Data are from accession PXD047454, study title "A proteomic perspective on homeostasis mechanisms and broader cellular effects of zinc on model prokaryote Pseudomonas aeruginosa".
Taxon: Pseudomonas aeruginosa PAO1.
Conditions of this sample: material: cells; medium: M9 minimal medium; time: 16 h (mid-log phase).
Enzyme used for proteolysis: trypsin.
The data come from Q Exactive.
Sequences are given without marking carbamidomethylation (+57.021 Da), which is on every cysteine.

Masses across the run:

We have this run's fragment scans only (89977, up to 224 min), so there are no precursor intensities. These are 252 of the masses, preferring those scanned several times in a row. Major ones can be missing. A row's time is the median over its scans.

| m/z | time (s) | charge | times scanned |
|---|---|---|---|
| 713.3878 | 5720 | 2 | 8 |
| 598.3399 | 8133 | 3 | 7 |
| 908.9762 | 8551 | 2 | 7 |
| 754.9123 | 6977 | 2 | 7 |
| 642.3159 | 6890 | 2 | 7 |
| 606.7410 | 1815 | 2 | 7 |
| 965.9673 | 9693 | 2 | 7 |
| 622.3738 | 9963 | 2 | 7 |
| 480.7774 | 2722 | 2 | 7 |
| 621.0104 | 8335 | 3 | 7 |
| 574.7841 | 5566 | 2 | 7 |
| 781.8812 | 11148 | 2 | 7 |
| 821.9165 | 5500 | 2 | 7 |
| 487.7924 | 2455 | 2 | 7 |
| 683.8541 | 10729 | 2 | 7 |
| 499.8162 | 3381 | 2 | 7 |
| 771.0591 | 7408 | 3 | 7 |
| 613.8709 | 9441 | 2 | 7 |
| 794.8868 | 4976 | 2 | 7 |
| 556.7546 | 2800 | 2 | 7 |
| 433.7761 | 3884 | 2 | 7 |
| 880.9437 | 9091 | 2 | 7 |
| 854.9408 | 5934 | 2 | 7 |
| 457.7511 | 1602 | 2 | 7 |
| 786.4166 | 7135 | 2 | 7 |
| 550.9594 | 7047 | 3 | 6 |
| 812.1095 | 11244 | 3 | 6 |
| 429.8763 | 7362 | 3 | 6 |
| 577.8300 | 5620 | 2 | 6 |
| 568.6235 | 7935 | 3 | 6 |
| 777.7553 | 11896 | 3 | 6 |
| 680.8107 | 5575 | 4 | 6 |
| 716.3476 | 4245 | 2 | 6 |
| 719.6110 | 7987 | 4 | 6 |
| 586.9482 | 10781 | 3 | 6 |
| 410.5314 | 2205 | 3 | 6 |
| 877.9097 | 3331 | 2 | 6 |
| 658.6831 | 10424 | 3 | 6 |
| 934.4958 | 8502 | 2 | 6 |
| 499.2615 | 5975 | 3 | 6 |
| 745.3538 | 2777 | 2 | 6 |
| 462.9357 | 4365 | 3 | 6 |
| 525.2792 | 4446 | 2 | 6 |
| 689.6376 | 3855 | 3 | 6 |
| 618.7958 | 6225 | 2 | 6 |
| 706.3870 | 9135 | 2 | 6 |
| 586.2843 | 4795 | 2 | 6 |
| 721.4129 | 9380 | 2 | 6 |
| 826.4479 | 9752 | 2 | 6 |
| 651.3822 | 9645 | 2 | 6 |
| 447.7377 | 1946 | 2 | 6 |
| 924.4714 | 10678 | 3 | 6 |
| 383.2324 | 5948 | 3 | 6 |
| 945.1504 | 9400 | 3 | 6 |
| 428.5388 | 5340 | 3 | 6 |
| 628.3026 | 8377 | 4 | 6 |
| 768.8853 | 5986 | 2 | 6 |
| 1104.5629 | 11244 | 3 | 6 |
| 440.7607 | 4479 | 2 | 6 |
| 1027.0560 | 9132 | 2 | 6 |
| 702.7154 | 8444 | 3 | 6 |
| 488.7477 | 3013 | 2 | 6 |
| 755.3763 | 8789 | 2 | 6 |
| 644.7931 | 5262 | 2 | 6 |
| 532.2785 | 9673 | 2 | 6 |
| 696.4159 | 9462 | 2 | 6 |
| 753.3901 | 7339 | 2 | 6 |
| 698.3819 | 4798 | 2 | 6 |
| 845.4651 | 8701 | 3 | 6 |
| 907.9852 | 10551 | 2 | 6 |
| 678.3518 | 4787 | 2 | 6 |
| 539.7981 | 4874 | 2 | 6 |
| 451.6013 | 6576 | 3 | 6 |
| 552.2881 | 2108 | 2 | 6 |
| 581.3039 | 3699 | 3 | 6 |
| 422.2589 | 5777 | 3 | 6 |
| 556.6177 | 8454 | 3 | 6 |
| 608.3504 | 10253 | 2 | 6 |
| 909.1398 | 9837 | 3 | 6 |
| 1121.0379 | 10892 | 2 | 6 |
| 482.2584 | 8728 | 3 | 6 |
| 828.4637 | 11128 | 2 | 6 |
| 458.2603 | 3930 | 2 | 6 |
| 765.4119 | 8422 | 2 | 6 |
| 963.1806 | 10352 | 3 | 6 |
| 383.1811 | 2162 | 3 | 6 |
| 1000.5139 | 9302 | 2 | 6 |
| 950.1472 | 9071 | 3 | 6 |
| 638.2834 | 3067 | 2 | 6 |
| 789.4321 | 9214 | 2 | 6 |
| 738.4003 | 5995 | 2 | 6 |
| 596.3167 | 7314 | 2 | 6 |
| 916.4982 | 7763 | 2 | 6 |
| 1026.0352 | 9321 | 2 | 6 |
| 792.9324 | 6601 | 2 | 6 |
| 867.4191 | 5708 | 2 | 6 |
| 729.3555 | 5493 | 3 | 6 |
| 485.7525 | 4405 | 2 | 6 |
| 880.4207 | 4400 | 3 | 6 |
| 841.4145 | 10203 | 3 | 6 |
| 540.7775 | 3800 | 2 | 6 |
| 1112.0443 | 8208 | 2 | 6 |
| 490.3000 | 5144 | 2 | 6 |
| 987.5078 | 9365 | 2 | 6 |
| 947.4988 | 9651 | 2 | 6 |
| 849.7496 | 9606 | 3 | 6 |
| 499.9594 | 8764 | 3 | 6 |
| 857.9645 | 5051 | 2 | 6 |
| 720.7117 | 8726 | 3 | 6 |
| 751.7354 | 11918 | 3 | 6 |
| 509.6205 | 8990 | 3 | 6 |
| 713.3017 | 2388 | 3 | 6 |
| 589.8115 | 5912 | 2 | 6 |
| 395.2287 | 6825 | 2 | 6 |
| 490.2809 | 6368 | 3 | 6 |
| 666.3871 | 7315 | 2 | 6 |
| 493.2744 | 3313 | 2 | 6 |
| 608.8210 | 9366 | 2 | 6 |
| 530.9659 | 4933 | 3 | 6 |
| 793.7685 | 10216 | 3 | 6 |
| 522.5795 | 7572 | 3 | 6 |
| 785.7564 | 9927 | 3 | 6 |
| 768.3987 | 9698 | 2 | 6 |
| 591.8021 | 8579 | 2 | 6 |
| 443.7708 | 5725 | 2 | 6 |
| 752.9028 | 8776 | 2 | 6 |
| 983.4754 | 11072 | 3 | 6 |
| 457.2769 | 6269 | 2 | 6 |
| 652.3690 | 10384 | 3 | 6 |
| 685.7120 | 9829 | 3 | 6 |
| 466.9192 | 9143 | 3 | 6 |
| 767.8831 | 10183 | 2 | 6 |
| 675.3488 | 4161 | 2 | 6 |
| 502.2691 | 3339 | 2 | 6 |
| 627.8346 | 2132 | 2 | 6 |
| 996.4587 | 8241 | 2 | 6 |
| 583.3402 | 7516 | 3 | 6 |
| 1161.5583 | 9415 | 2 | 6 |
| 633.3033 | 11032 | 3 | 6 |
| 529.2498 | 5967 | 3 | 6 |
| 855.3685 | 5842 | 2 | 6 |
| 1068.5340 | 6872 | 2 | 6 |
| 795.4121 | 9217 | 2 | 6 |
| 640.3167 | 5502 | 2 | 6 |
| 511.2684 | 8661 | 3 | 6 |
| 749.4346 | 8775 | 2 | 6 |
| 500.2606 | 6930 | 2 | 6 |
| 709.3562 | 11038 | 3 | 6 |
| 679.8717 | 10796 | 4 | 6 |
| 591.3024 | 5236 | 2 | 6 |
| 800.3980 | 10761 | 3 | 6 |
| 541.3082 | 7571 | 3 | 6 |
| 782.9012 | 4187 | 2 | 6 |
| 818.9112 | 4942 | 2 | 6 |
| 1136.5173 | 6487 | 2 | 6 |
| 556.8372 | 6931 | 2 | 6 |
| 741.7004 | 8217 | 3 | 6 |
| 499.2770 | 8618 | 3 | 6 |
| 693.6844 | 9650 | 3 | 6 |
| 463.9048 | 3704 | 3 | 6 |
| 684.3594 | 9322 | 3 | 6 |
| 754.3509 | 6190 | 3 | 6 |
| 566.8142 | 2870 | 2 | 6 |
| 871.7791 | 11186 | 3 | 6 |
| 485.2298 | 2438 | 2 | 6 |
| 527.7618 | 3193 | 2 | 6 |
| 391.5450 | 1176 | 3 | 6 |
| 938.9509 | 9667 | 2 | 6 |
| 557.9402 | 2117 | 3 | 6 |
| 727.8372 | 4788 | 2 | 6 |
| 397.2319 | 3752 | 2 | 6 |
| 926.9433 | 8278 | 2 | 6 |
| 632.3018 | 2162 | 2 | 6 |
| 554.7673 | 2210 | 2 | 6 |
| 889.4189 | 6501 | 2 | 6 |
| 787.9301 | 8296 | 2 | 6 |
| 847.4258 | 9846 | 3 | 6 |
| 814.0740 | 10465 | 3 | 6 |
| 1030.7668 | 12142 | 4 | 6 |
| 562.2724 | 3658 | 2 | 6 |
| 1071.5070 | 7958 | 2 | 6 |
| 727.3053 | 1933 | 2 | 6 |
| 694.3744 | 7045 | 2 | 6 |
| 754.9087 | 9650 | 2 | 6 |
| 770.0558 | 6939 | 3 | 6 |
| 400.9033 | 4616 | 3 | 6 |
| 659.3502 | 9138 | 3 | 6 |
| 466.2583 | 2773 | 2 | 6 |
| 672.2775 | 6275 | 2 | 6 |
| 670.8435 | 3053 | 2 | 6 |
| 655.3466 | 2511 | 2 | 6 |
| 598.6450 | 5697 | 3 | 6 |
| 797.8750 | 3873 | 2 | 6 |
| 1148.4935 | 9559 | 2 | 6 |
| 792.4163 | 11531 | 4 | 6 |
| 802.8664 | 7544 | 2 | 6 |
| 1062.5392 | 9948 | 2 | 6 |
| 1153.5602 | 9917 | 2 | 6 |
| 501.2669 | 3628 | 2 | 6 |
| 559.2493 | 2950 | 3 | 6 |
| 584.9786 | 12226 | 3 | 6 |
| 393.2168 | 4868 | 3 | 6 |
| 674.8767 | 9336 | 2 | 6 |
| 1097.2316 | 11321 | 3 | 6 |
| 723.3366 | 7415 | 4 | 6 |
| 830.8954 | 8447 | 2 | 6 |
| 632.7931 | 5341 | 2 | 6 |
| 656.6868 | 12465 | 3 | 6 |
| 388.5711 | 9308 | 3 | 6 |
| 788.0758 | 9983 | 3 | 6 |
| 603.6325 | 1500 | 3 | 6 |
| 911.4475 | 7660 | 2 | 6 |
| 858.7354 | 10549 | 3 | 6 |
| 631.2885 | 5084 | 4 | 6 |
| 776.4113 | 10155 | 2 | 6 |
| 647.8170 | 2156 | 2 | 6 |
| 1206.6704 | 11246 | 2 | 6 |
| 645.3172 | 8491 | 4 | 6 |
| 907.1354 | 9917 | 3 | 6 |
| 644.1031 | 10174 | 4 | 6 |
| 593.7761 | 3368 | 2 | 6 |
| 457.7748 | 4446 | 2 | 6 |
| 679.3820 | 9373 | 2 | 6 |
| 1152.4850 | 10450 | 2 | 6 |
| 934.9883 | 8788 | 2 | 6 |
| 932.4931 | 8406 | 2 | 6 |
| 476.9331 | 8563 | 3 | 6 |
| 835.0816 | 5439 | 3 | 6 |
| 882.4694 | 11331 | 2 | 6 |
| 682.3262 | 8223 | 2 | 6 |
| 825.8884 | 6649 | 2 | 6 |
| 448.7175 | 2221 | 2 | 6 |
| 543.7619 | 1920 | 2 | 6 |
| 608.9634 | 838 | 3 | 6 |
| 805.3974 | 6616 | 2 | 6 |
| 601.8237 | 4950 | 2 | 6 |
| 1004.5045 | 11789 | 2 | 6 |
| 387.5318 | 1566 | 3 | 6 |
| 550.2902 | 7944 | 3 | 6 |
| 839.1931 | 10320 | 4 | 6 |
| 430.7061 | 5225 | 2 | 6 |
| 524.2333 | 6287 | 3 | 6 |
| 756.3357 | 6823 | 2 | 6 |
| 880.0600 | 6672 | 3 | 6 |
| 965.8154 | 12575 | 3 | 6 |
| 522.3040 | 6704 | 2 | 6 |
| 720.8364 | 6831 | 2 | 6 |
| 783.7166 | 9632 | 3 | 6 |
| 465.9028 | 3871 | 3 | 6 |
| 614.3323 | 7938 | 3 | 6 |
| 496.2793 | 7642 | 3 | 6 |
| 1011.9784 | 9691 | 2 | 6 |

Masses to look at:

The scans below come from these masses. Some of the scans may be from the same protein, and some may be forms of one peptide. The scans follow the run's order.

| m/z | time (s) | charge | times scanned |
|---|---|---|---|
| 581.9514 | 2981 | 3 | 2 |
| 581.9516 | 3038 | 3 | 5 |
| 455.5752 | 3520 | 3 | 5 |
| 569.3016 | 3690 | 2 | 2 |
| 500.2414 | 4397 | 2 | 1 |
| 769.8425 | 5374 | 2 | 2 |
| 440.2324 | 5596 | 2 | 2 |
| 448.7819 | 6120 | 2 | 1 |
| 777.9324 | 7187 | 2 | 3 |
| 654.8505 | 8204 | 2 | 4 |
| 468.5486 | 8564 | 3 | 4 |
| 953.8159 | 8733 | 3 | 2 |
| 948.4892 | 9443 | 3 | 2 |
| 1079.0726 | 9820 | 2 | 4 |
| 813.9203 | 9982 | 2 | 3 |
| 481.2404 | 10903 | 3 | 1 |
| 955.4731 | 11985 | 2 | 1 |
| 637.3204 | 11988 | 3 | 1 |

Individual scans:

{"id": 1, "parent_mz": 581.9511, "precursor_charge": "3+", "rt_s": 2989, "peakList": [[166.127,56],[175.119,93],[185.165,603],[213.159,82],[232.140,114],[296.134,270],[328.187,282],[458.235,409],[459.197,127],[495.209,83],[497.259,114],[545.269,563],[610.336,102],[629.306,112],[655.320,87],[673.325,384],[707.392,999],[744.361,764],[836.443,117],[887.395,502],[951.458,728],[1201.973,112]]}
Peptide matches:
  SAHYVASNGIAQSPEGR | very high
Peaks accounted for: 744.36 y7, 545.27 y5, 887.40 b9, 458.24 y4, 673.33 y6, 296.13 b3, 459.20 b4, 232.14 y2, 629.31 b6, 175.12 y1, 655.32 y6-H2O

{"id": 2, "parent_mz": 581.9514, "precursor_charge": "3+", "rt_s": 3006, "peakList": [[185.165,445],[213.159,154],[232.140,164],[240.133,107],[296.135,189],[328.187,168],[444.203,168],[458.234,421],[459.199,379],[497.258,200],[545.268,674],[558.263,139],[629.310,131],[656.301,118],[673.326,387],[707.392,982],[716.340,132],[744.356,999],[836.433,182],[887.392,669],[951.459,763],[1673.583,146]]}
The same precursor as scan 1 and at about the same time. Shared peaks include scan 1's b4, b6, b9, y2, y4, y5, y6 and y7.
Peptide matches:
  SAHYVASNGIAQSPEGR | very high
Peaks accounted for: 744.36 y7, 545.27 y5, 887.39 b9, 458.23 y4, 673.33 y6, 459.20 b4, 296.14 b3, 444.20 b9++, 232.14 y2, 558.26 b5, 716.34 b7, 629.31 b6, 656.30 y6-NH3

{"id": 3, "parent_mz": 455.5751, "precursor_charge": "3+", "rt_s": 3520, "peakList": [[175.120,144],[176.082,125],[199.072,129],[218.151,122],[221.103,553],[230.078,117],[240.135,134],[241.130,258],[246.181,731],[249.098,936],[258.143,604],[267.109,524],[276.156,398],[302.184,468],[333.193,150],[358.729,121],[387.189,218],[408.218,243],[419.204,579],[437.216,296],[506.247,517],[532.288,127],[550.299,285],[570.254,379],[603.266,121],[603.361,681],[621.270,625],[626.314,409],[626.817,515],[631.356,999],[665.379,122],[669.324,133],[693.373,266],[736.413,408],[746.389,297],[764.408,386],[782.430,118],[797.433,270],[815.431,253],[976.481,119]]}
Peptide matches:
  LTRPYIDTEEK | high
Peaks accounted for: 631.36 b5, 603.36 a5, 621.27 y5, 258.14 y2-H2O, 506.25 y4, 626.82 y10++ M+1, 626.31 y10++, 276.16 y2, 387.19 y3-H2O, 603.27 y5-H2O, 976.48 y8-H2O

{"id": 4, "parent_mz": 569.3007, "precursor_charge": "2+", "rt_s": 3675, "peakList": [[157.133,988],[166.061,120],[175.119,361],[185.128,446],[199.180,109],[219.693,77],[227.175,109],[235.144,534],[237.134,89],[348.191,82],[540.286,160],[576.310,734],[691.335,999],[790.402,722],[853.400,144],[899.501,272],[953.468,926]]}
Peptide matches:
  AIYVDSSQVR | very high
Peaks accounted for: 691.34 y6, 157.13 a2, 953.47 y8, 576.31 y5, 790.40 y7, 185.13 b2, 175.12 y1, 348.19 b3

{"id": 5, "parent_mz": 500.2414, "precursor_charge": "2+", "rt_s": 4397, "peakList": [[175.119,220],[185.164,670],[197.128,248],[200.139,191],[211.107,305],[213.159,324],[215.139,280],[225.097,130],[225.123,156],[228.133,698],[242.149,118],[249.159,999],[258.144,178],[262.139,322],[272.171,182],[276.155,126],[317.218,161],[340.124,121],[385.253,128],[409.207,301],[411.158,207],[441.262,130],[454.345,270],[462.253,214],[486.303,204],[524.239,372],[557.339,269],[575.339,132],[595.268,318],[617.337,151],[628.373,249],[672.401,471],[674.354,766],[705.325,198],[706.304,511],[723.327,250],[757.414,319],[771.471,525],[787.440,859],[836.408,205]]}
Peptide matches:
  YLQADFDK | very high
Peaks accounted for: 249.16 a2, 706.30 y6-NH3, 524.24 y4, 262.14 y2, 595.27 y5, 409.21 y3, 723.33 y6, 836.41 y7, 705.33 y6-H2O
Apparently also in the isolation window: ELEAATLPR (2+), giving 175.12 y1, 272.17 y2, 385.25 y3, 486.30 y4, 557.34 y5, 628.37 y6, 757.41 y7

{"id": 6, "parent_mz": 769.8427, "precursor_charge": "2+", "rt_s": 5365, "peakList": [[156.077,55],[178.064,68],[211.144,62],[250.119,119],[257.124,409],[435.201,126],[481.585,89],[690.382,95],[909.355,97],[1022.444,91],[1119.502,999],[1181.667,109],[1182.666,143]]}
Peptide matches:
  AANYPLTEEDMER | high
Peaks accounted for: 1119.50 y9, 257.12 b3, 435.20 y3, 909.36 y7, 1022.44 y8, 211.14 internal-PL

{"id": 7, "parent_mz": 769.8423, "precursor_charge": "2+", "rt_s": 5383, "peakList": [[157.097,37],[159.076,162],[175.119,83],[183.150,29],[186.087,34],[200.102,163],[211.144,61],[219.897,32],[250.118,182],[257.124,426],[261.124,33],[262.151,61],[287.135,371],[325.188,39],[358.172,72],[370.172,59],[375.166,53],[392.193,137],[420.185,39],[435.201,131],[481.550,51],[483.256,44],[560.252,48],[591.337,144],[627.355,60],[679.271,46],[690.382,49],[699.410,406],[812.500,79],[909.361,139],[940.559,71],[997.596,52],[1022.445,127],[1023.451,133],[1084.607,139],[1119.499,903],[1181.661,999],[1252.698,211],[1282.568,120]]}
The same precursor as scan 6 and at about the same time. Recurring here: that scan's b3, y3, y7, y8 and y9.
Peptide matches:
  AANYPLTEEDMER | very high
Peaks accounted for: 1119.50 y9, 257.12 b3, 287.14 y2-NH3, 909.36 y7, 392.19 a4, 1023.45 y8 M+1, 435.20 y3, 1022.45 y8, 1282.57 y10, 175.12 y1, 211.14 internal-PL, 375.17 internal-NYP, 560.25 y9++, 679.27 y5, 420.19 b4, 186.09 internal-AN, 261.12 internal-YP, 183.15 internal-PL-CO
Apparently also in the isolation window: SAQAPSGQLPVQISR (2+), giving 159.08 b2, 262.15 y2, 358.17 b4, 699.41 y6, 812.50 y7, 940.56 y8, 1084.61 y10, 1181.66 y11, 1252.70 y12

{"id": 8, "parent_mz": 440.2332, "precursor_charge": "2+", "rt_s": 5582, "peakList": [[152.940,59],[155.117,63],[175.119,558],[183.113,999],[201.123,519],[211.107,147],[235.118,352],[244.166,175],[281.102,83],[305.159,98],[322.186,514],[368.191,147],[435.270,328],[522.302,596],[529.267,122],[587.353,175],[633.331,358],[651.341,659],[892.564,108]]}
Peptide matches:
  EVESLFR | very high
Peaks accounted for: 651.34 y5, 522.30 y4, 175.12 y1, 201.12 a2, 322.19 y2, 633.33 y5-H2O, 435.27 y3, 211.11 b2-H2O, 305.16 y2-NH3

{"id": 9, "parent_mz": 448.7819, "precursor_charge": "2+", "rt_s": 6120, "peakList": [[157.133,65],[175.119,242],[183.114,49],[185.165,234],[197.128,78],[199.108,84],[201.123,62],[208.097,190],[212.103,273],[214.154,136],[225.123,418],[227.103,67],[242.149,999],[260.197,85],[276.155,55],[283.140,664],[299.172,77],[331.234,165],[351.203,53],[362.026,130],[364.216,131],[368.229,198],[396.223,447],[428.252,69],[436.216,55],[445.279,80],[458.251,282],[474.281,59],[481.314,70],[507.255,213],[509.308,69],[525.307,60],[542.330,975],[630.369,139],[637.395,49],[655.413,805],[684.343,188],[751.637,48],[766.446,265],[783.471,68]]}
Peptide matches:
  LQLPNALK | very high
Peaks accounted for: 242.15 b2, 542.33 y5, 655.41 y6, 283.14 internal-PNA, 396.22 internal-LPNA, 225.12 b2-NH3, 212.10 internal-PN, 766.45 y7-NH3, 331.23 y3, 214.15 a2, 260.20 y2, 445.28 y4, 299.17 internal-NAL, 428.25 y4-NH3, 783.47 y7, 525.31 y5-NH3

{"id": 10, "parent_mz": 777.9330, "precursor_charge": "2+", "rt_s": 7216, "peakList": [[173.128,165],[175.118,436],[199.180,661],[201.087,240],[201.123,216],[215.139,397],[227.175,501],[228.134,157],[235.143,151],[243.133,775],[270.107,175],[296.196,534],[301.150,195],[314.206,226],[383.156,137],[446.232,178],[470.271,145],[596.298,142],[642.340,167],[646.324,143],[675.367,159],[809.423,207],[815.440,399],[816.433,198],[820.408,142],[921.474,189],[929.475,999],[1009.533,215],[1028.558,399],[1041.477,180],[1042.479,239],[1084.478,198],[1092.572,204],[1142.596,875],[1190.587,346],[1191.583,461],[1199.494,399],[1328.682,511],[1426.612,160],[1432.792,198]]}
Peptide matches:
  IISVNVNGIQAAAER | very high
Peaks accounted for: 929.48 y9, 1142.60 y11, 199.18 a2, 296.20 b3-H2O, 1328.68 y13, 227.18 b2, 175.12 y1, 815.44 y8, 1028.56 y10, 201.09 internal-AE, 314.21 b3, 201.12 internal-IS, 301.15 internal-SVN, 446.23 y4, 173.13 internal-IS-CO

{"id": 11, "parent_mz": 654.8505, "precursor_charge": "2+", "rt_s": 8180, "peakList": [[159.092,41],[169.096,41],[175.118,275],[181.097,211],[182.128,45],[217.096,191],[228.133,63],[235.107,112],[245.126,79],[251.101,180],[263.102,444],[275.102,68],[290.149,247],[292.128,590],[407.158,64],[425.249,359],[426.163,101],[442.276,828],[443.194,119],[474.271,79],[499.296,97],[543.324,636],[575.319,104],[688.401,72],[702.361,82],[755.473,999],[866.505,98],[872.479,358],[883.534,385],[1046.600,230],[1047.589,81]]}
Peptide matches:
  FDYQVLTPGLR | very high
Peaks accounted for: 755.47 y7, 442.28 y4, 543.32 y5, 292.13 internal-YQ, 263.10 b2, 883.53 y8, 425.25 y4-NH3, 175.12 y1, 1046.60 y9, 235.11 a2, 426.16 b3, 866.51 y8-NH3, 407.16 internal-DYQ, 228.13 internal-QV

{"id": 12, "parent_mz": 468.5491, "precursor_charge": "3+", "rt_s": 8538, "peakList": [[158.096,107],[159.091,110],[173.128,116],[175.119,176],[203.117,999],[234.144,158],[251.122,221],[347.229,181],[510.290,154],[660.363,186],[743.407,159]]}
Peptide matches:
  FMDDFTHYLSK | high
Peaks accounted for: 251.12 a2, 347.23 y3, 234.14 y2, 510.29 y4

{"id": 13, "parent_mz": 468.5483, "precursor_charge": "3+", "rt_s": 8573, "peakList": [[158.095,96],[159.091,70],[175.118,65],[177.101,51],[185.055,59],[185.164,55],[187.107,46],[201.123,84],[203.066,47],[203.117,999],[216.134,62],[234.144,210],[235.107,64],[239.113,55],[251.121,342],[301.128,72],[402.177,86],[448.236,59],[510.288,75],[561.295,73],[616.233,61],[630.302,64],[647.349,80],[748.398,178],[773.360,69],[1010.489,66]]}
Peptide matches:
  FMDDFTHYLSK | very high
Peaks accounted for: 251.12 a2, 234.14 y2, 748.40 y6, 402.18 internal-THY, 647.35 y5, 510.29 y4, 1010.49 y8, 216.13 y2-H2O, 448.24 y7++

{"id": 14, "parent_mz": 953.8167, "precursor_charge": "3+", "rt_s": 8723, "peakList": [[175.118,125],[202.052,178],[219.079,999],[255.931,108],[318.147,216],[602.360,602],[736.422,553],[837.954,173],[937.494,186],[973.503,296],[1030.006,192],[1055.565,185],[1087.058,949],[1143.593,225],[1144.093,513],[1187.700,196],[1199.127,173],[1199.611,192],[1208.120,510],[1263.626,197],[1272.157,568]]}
Peptide matches:
  AM[Oxidation]VQQINNAAESDGARPIIFDTIVNR | high
Peaks accounted for: 219.08 b2, 1087.06 y20++, 602.36 y5, 736.42 y13++, 1144.09 y21++ M+1, 1143.59 y21++, 318.15 b3, 937.49 y17++, 175.12 y1

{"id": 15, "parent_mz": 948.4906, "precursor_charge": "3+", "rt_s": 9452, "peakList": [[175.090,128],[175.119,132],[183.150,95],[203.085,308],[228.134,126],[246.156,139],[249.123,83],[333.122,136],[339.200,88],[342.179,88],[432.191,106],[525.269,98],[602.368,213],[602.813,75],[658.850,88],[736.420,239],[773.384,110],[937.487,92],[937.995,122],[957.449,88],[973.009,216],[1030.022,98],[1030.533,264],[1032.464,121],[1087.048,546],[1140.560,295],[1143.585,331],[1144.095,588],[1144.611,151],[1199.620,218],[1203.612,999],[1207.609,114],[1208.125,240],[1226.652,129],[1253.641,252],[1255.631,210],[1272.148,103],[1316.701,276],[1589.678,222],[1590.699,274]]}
Compared with scan 14, this peptide measures about 15.98 Da lighter. The peaks in common include that scan's y1, y5, y13++, y17++, y20++ and y21++.
Peptide matches:
  AMVQQINNAAESDGARPIIFDTIVNR | high
Peaks accounted for: 1144.10 y21++ M+1, 1087.05 y20++, 1143.59 y21++, 203.09 b2, 736.42 y13++, 973.01 y18++, 602.37 y5, 175.12 y1, 175.09 a2, 938.00 y17++ M+1, 1207.61 y22++, 1030.02 y19++, 937.49 y17++

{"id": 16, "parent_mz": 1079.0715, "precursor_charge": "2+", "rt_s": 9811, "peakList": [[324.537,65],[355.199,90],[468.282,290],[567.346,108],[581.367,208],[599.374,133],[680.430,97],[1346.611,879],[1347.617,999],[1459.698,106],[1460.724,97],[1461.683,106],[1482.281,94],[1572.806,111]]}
Peptide matches:
  VSIATLLLPSGQSGDESLNQK | low
Peaks accounted for: 1347.62 y13 M+1, 1346.61 y13, 1572.81 y15, 567.35 b6-H2O, 1459.70 y14, 680.43 b7-H2O, 355.20 internal-LPSG

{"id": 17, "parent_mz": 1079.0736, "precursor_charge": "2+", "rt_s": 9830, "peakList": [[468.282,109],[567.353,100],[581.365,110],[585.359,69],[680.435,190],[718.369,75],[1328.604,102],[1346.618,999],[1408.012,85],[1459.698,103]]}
Peptide matches:
  VSIATLLLPSGQSGDESLNQK | low
Peaks accounted for: 1346.62 y13, 680.44 b7-H2O, 1459.70 y14, 1328.60 y13-H2O, 567.35 b6-H2O, 718.37 y6, 585.36 b6

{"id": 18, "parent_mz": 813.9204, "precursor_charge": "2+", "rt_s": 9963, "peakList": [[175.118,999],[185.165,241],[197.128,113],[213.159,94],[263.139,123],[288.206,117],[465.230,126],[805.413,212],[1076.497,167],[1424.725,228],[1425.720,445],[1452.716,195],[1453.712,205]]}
Peptide matches:
  LSDRAYVM[Oxidation]VTGEIR isolated at M+1 | moderate
Peaks accounted for: 175.12 y1, 1425.72 y12, 805.41 b7, 263.14 internal-YV, 288.21 y2

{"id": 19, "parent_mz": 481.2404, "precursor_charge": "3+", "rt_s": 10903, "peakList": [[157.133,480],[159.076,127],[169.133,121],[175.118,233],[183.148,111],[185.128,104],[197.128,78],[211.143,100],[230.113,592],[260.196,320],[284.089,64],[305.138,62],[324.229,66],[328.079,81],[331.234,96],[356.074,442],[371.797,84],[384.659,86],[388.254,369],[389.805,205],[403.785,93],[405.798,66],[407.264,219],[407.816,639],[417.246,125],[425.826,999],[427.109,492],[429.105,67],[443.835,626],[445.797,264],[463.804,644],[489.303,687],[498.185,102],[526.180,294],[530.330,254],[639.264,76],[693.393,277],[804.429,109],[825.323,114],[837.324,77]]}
Peptide matches: no peptide assigned

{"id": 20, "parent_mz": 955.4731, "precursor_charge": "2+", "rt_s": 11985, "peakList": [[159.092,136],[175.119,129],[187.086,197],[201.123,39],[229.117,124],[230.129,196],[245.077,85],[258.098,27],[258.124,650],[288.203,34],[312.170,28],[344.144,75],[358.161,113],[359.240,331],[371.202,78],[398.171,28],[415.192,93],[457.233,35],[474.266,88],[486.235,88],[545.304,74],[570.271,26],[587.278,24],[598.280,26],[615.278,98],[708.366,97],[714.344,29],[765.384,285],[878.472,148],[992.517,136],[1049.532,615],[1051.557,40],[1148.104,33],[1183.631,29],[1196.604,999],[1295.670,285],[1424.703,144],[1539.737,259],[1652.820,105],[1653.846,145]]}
Peptide matches:
  AWLDEVFGNLGYADALR | very high
Peaks accounted for: 1196.60 y11, 258.12 b2, 1049.53 y10, 359.24 y3, 765.38 y7, 1295.67 y12, 1539.74 y14, 230.13 a2, 878.47 y8, 1424.70 y13, 159.09 imm. W, 992.52 y9, 175.12 y1, 229.12 internal-LD, 358.16 internal-LDE, 1652.82 y15, 615.28 b5, 708.37 y6, 486.24 b4, 474.27 y4, 245.08 internal-DE, 371.20 b3, 344.14 internal-DEV, 545.30 y5, 201.12 internal-LD-CO, 457.23 y4-NH3, 288.20 y2, 714.34 b6, 587.28 a5

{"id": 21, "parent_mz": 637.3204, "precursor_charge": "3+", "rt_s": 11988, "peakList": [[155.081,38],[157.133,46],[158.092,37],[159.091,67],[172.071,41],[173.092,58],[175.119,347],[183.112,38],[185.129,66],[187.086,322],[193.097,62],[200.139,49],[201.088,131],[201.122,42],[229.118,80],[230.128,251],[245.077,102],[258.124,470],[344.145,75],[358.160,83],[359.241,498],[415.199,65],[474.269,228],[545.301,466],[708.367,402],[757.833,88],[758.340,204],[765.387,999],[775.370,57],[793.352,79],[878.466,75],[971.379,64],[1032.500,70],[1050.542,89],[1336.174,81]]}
The same neutral mass as scan 20, in a different charge state and at about the same time. The peaks in common include that scan's b2, y1, y3, y4, y5, y6, y7 and y8.
Peptide matches:
  AWLDEVFGNLGYADALR | very high
Peaks accounted for: 765.39 y7, 359.24 y3, 258.12 b2, 545.30 y5, 708.37 y6, 175.12 y1, 230.13 a2, 474.27 y4, 245.08 internal-DE, 358.16 internal-LDE, 229.12 internal-LD, 344.15 internal-DEV, 878.47 y8, 1032.50 y10-NH3, 159.09 imm. W, 185.13 internal-AL, 415.20 internal-WLD, 157.13 internal-AL-CO, 201.12 internal-LD-CO, 172.07 internal-GN, 158.09 y1-NH3

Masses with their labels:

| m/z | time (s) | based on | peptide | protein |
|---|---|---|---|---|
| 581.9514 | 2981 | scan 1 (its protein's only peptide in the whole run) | SAHYVASNGIAQSPEGR | High-affinity branched-chain amino acid transport ATP-binding protein (Q9HUQ4) (rests on one peptide) |
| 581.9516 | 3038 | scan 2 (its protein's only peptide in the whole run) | SAHYVASNGIAQSPEGR | High-affinity branched-chain amino acid transport ATP-binding protein (Q9HUQ4) (rests on one peptide) |
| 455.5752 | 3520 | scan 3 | LTRPYIDTEEK | PA1769 |
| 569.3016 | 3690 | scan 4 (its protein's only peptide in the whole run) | AIYVDSSQVR | Mechanosensing system component YbdG (Q9HYD8) (rests on one peptide) |
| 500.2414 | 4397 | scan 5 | YLQADFDK | crc |
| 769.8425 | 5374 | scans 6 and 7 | AANYPLTEEDMER | PA1769 |
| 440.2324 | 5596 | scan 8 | EVESLFR | PA1769 |
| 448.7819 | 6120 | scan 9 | LQLPNALK | PA1769 |
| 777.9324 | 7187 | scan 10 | IISVNVNGIQAAAER | crc |
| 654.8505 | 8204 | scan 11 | FDYQVLTPGLR | crc |
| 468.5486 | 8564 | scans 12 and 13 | FMDDFTHYLSK | crc |
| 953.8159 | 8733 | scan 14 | AM[Oxidation]VQQINNAAESDGARPIIFDTIVNR | PA1769 |
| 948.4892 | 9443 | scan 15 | AMVQQINNAAESDGARPIIFDTIVNR | PA1769 |
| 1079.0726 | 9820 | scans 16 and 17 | VSIATLLLPSGQSGDESLNQK (uncertain) | crc, if the peptide is right |
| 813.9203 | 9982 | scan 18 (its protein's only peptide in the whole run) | LSDRAYVM[Oxidation]VTGEIR isolated at M+1 (uncertain) | High-affinity branched-chain amino acid transport ATP-binding protein (Q9HUQ4), if the peptide is right (rests on one peptide) |
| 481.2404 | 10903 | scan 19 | not assigned | - |
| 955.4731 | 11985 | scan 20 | AWLDEVFGNLGYADALR | crc |
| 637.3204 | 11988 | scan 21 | AWLDEVFGNLGYADALR | crc |

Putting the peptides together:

- Scans 3, 6, 7, 8, 9, 14 and 15: 5 peptides of Putative phosphoenolpyruvate synthase regulatory protein (PA1769, Q9I2X0). These scans cover residues 37-47, 50-75, 175-195 and 236-242 of its 274 residues.
- Scans 5, 10, 11, 12, 13, 20 and 21: 5 peptides of Catabolite repression control protein (crc, G3XDB0). These scans cover residues 3-17, 94-101, 125-135, 176-192 and 219-229 of its 259 residues. Scans 16 and 17 may belong here too.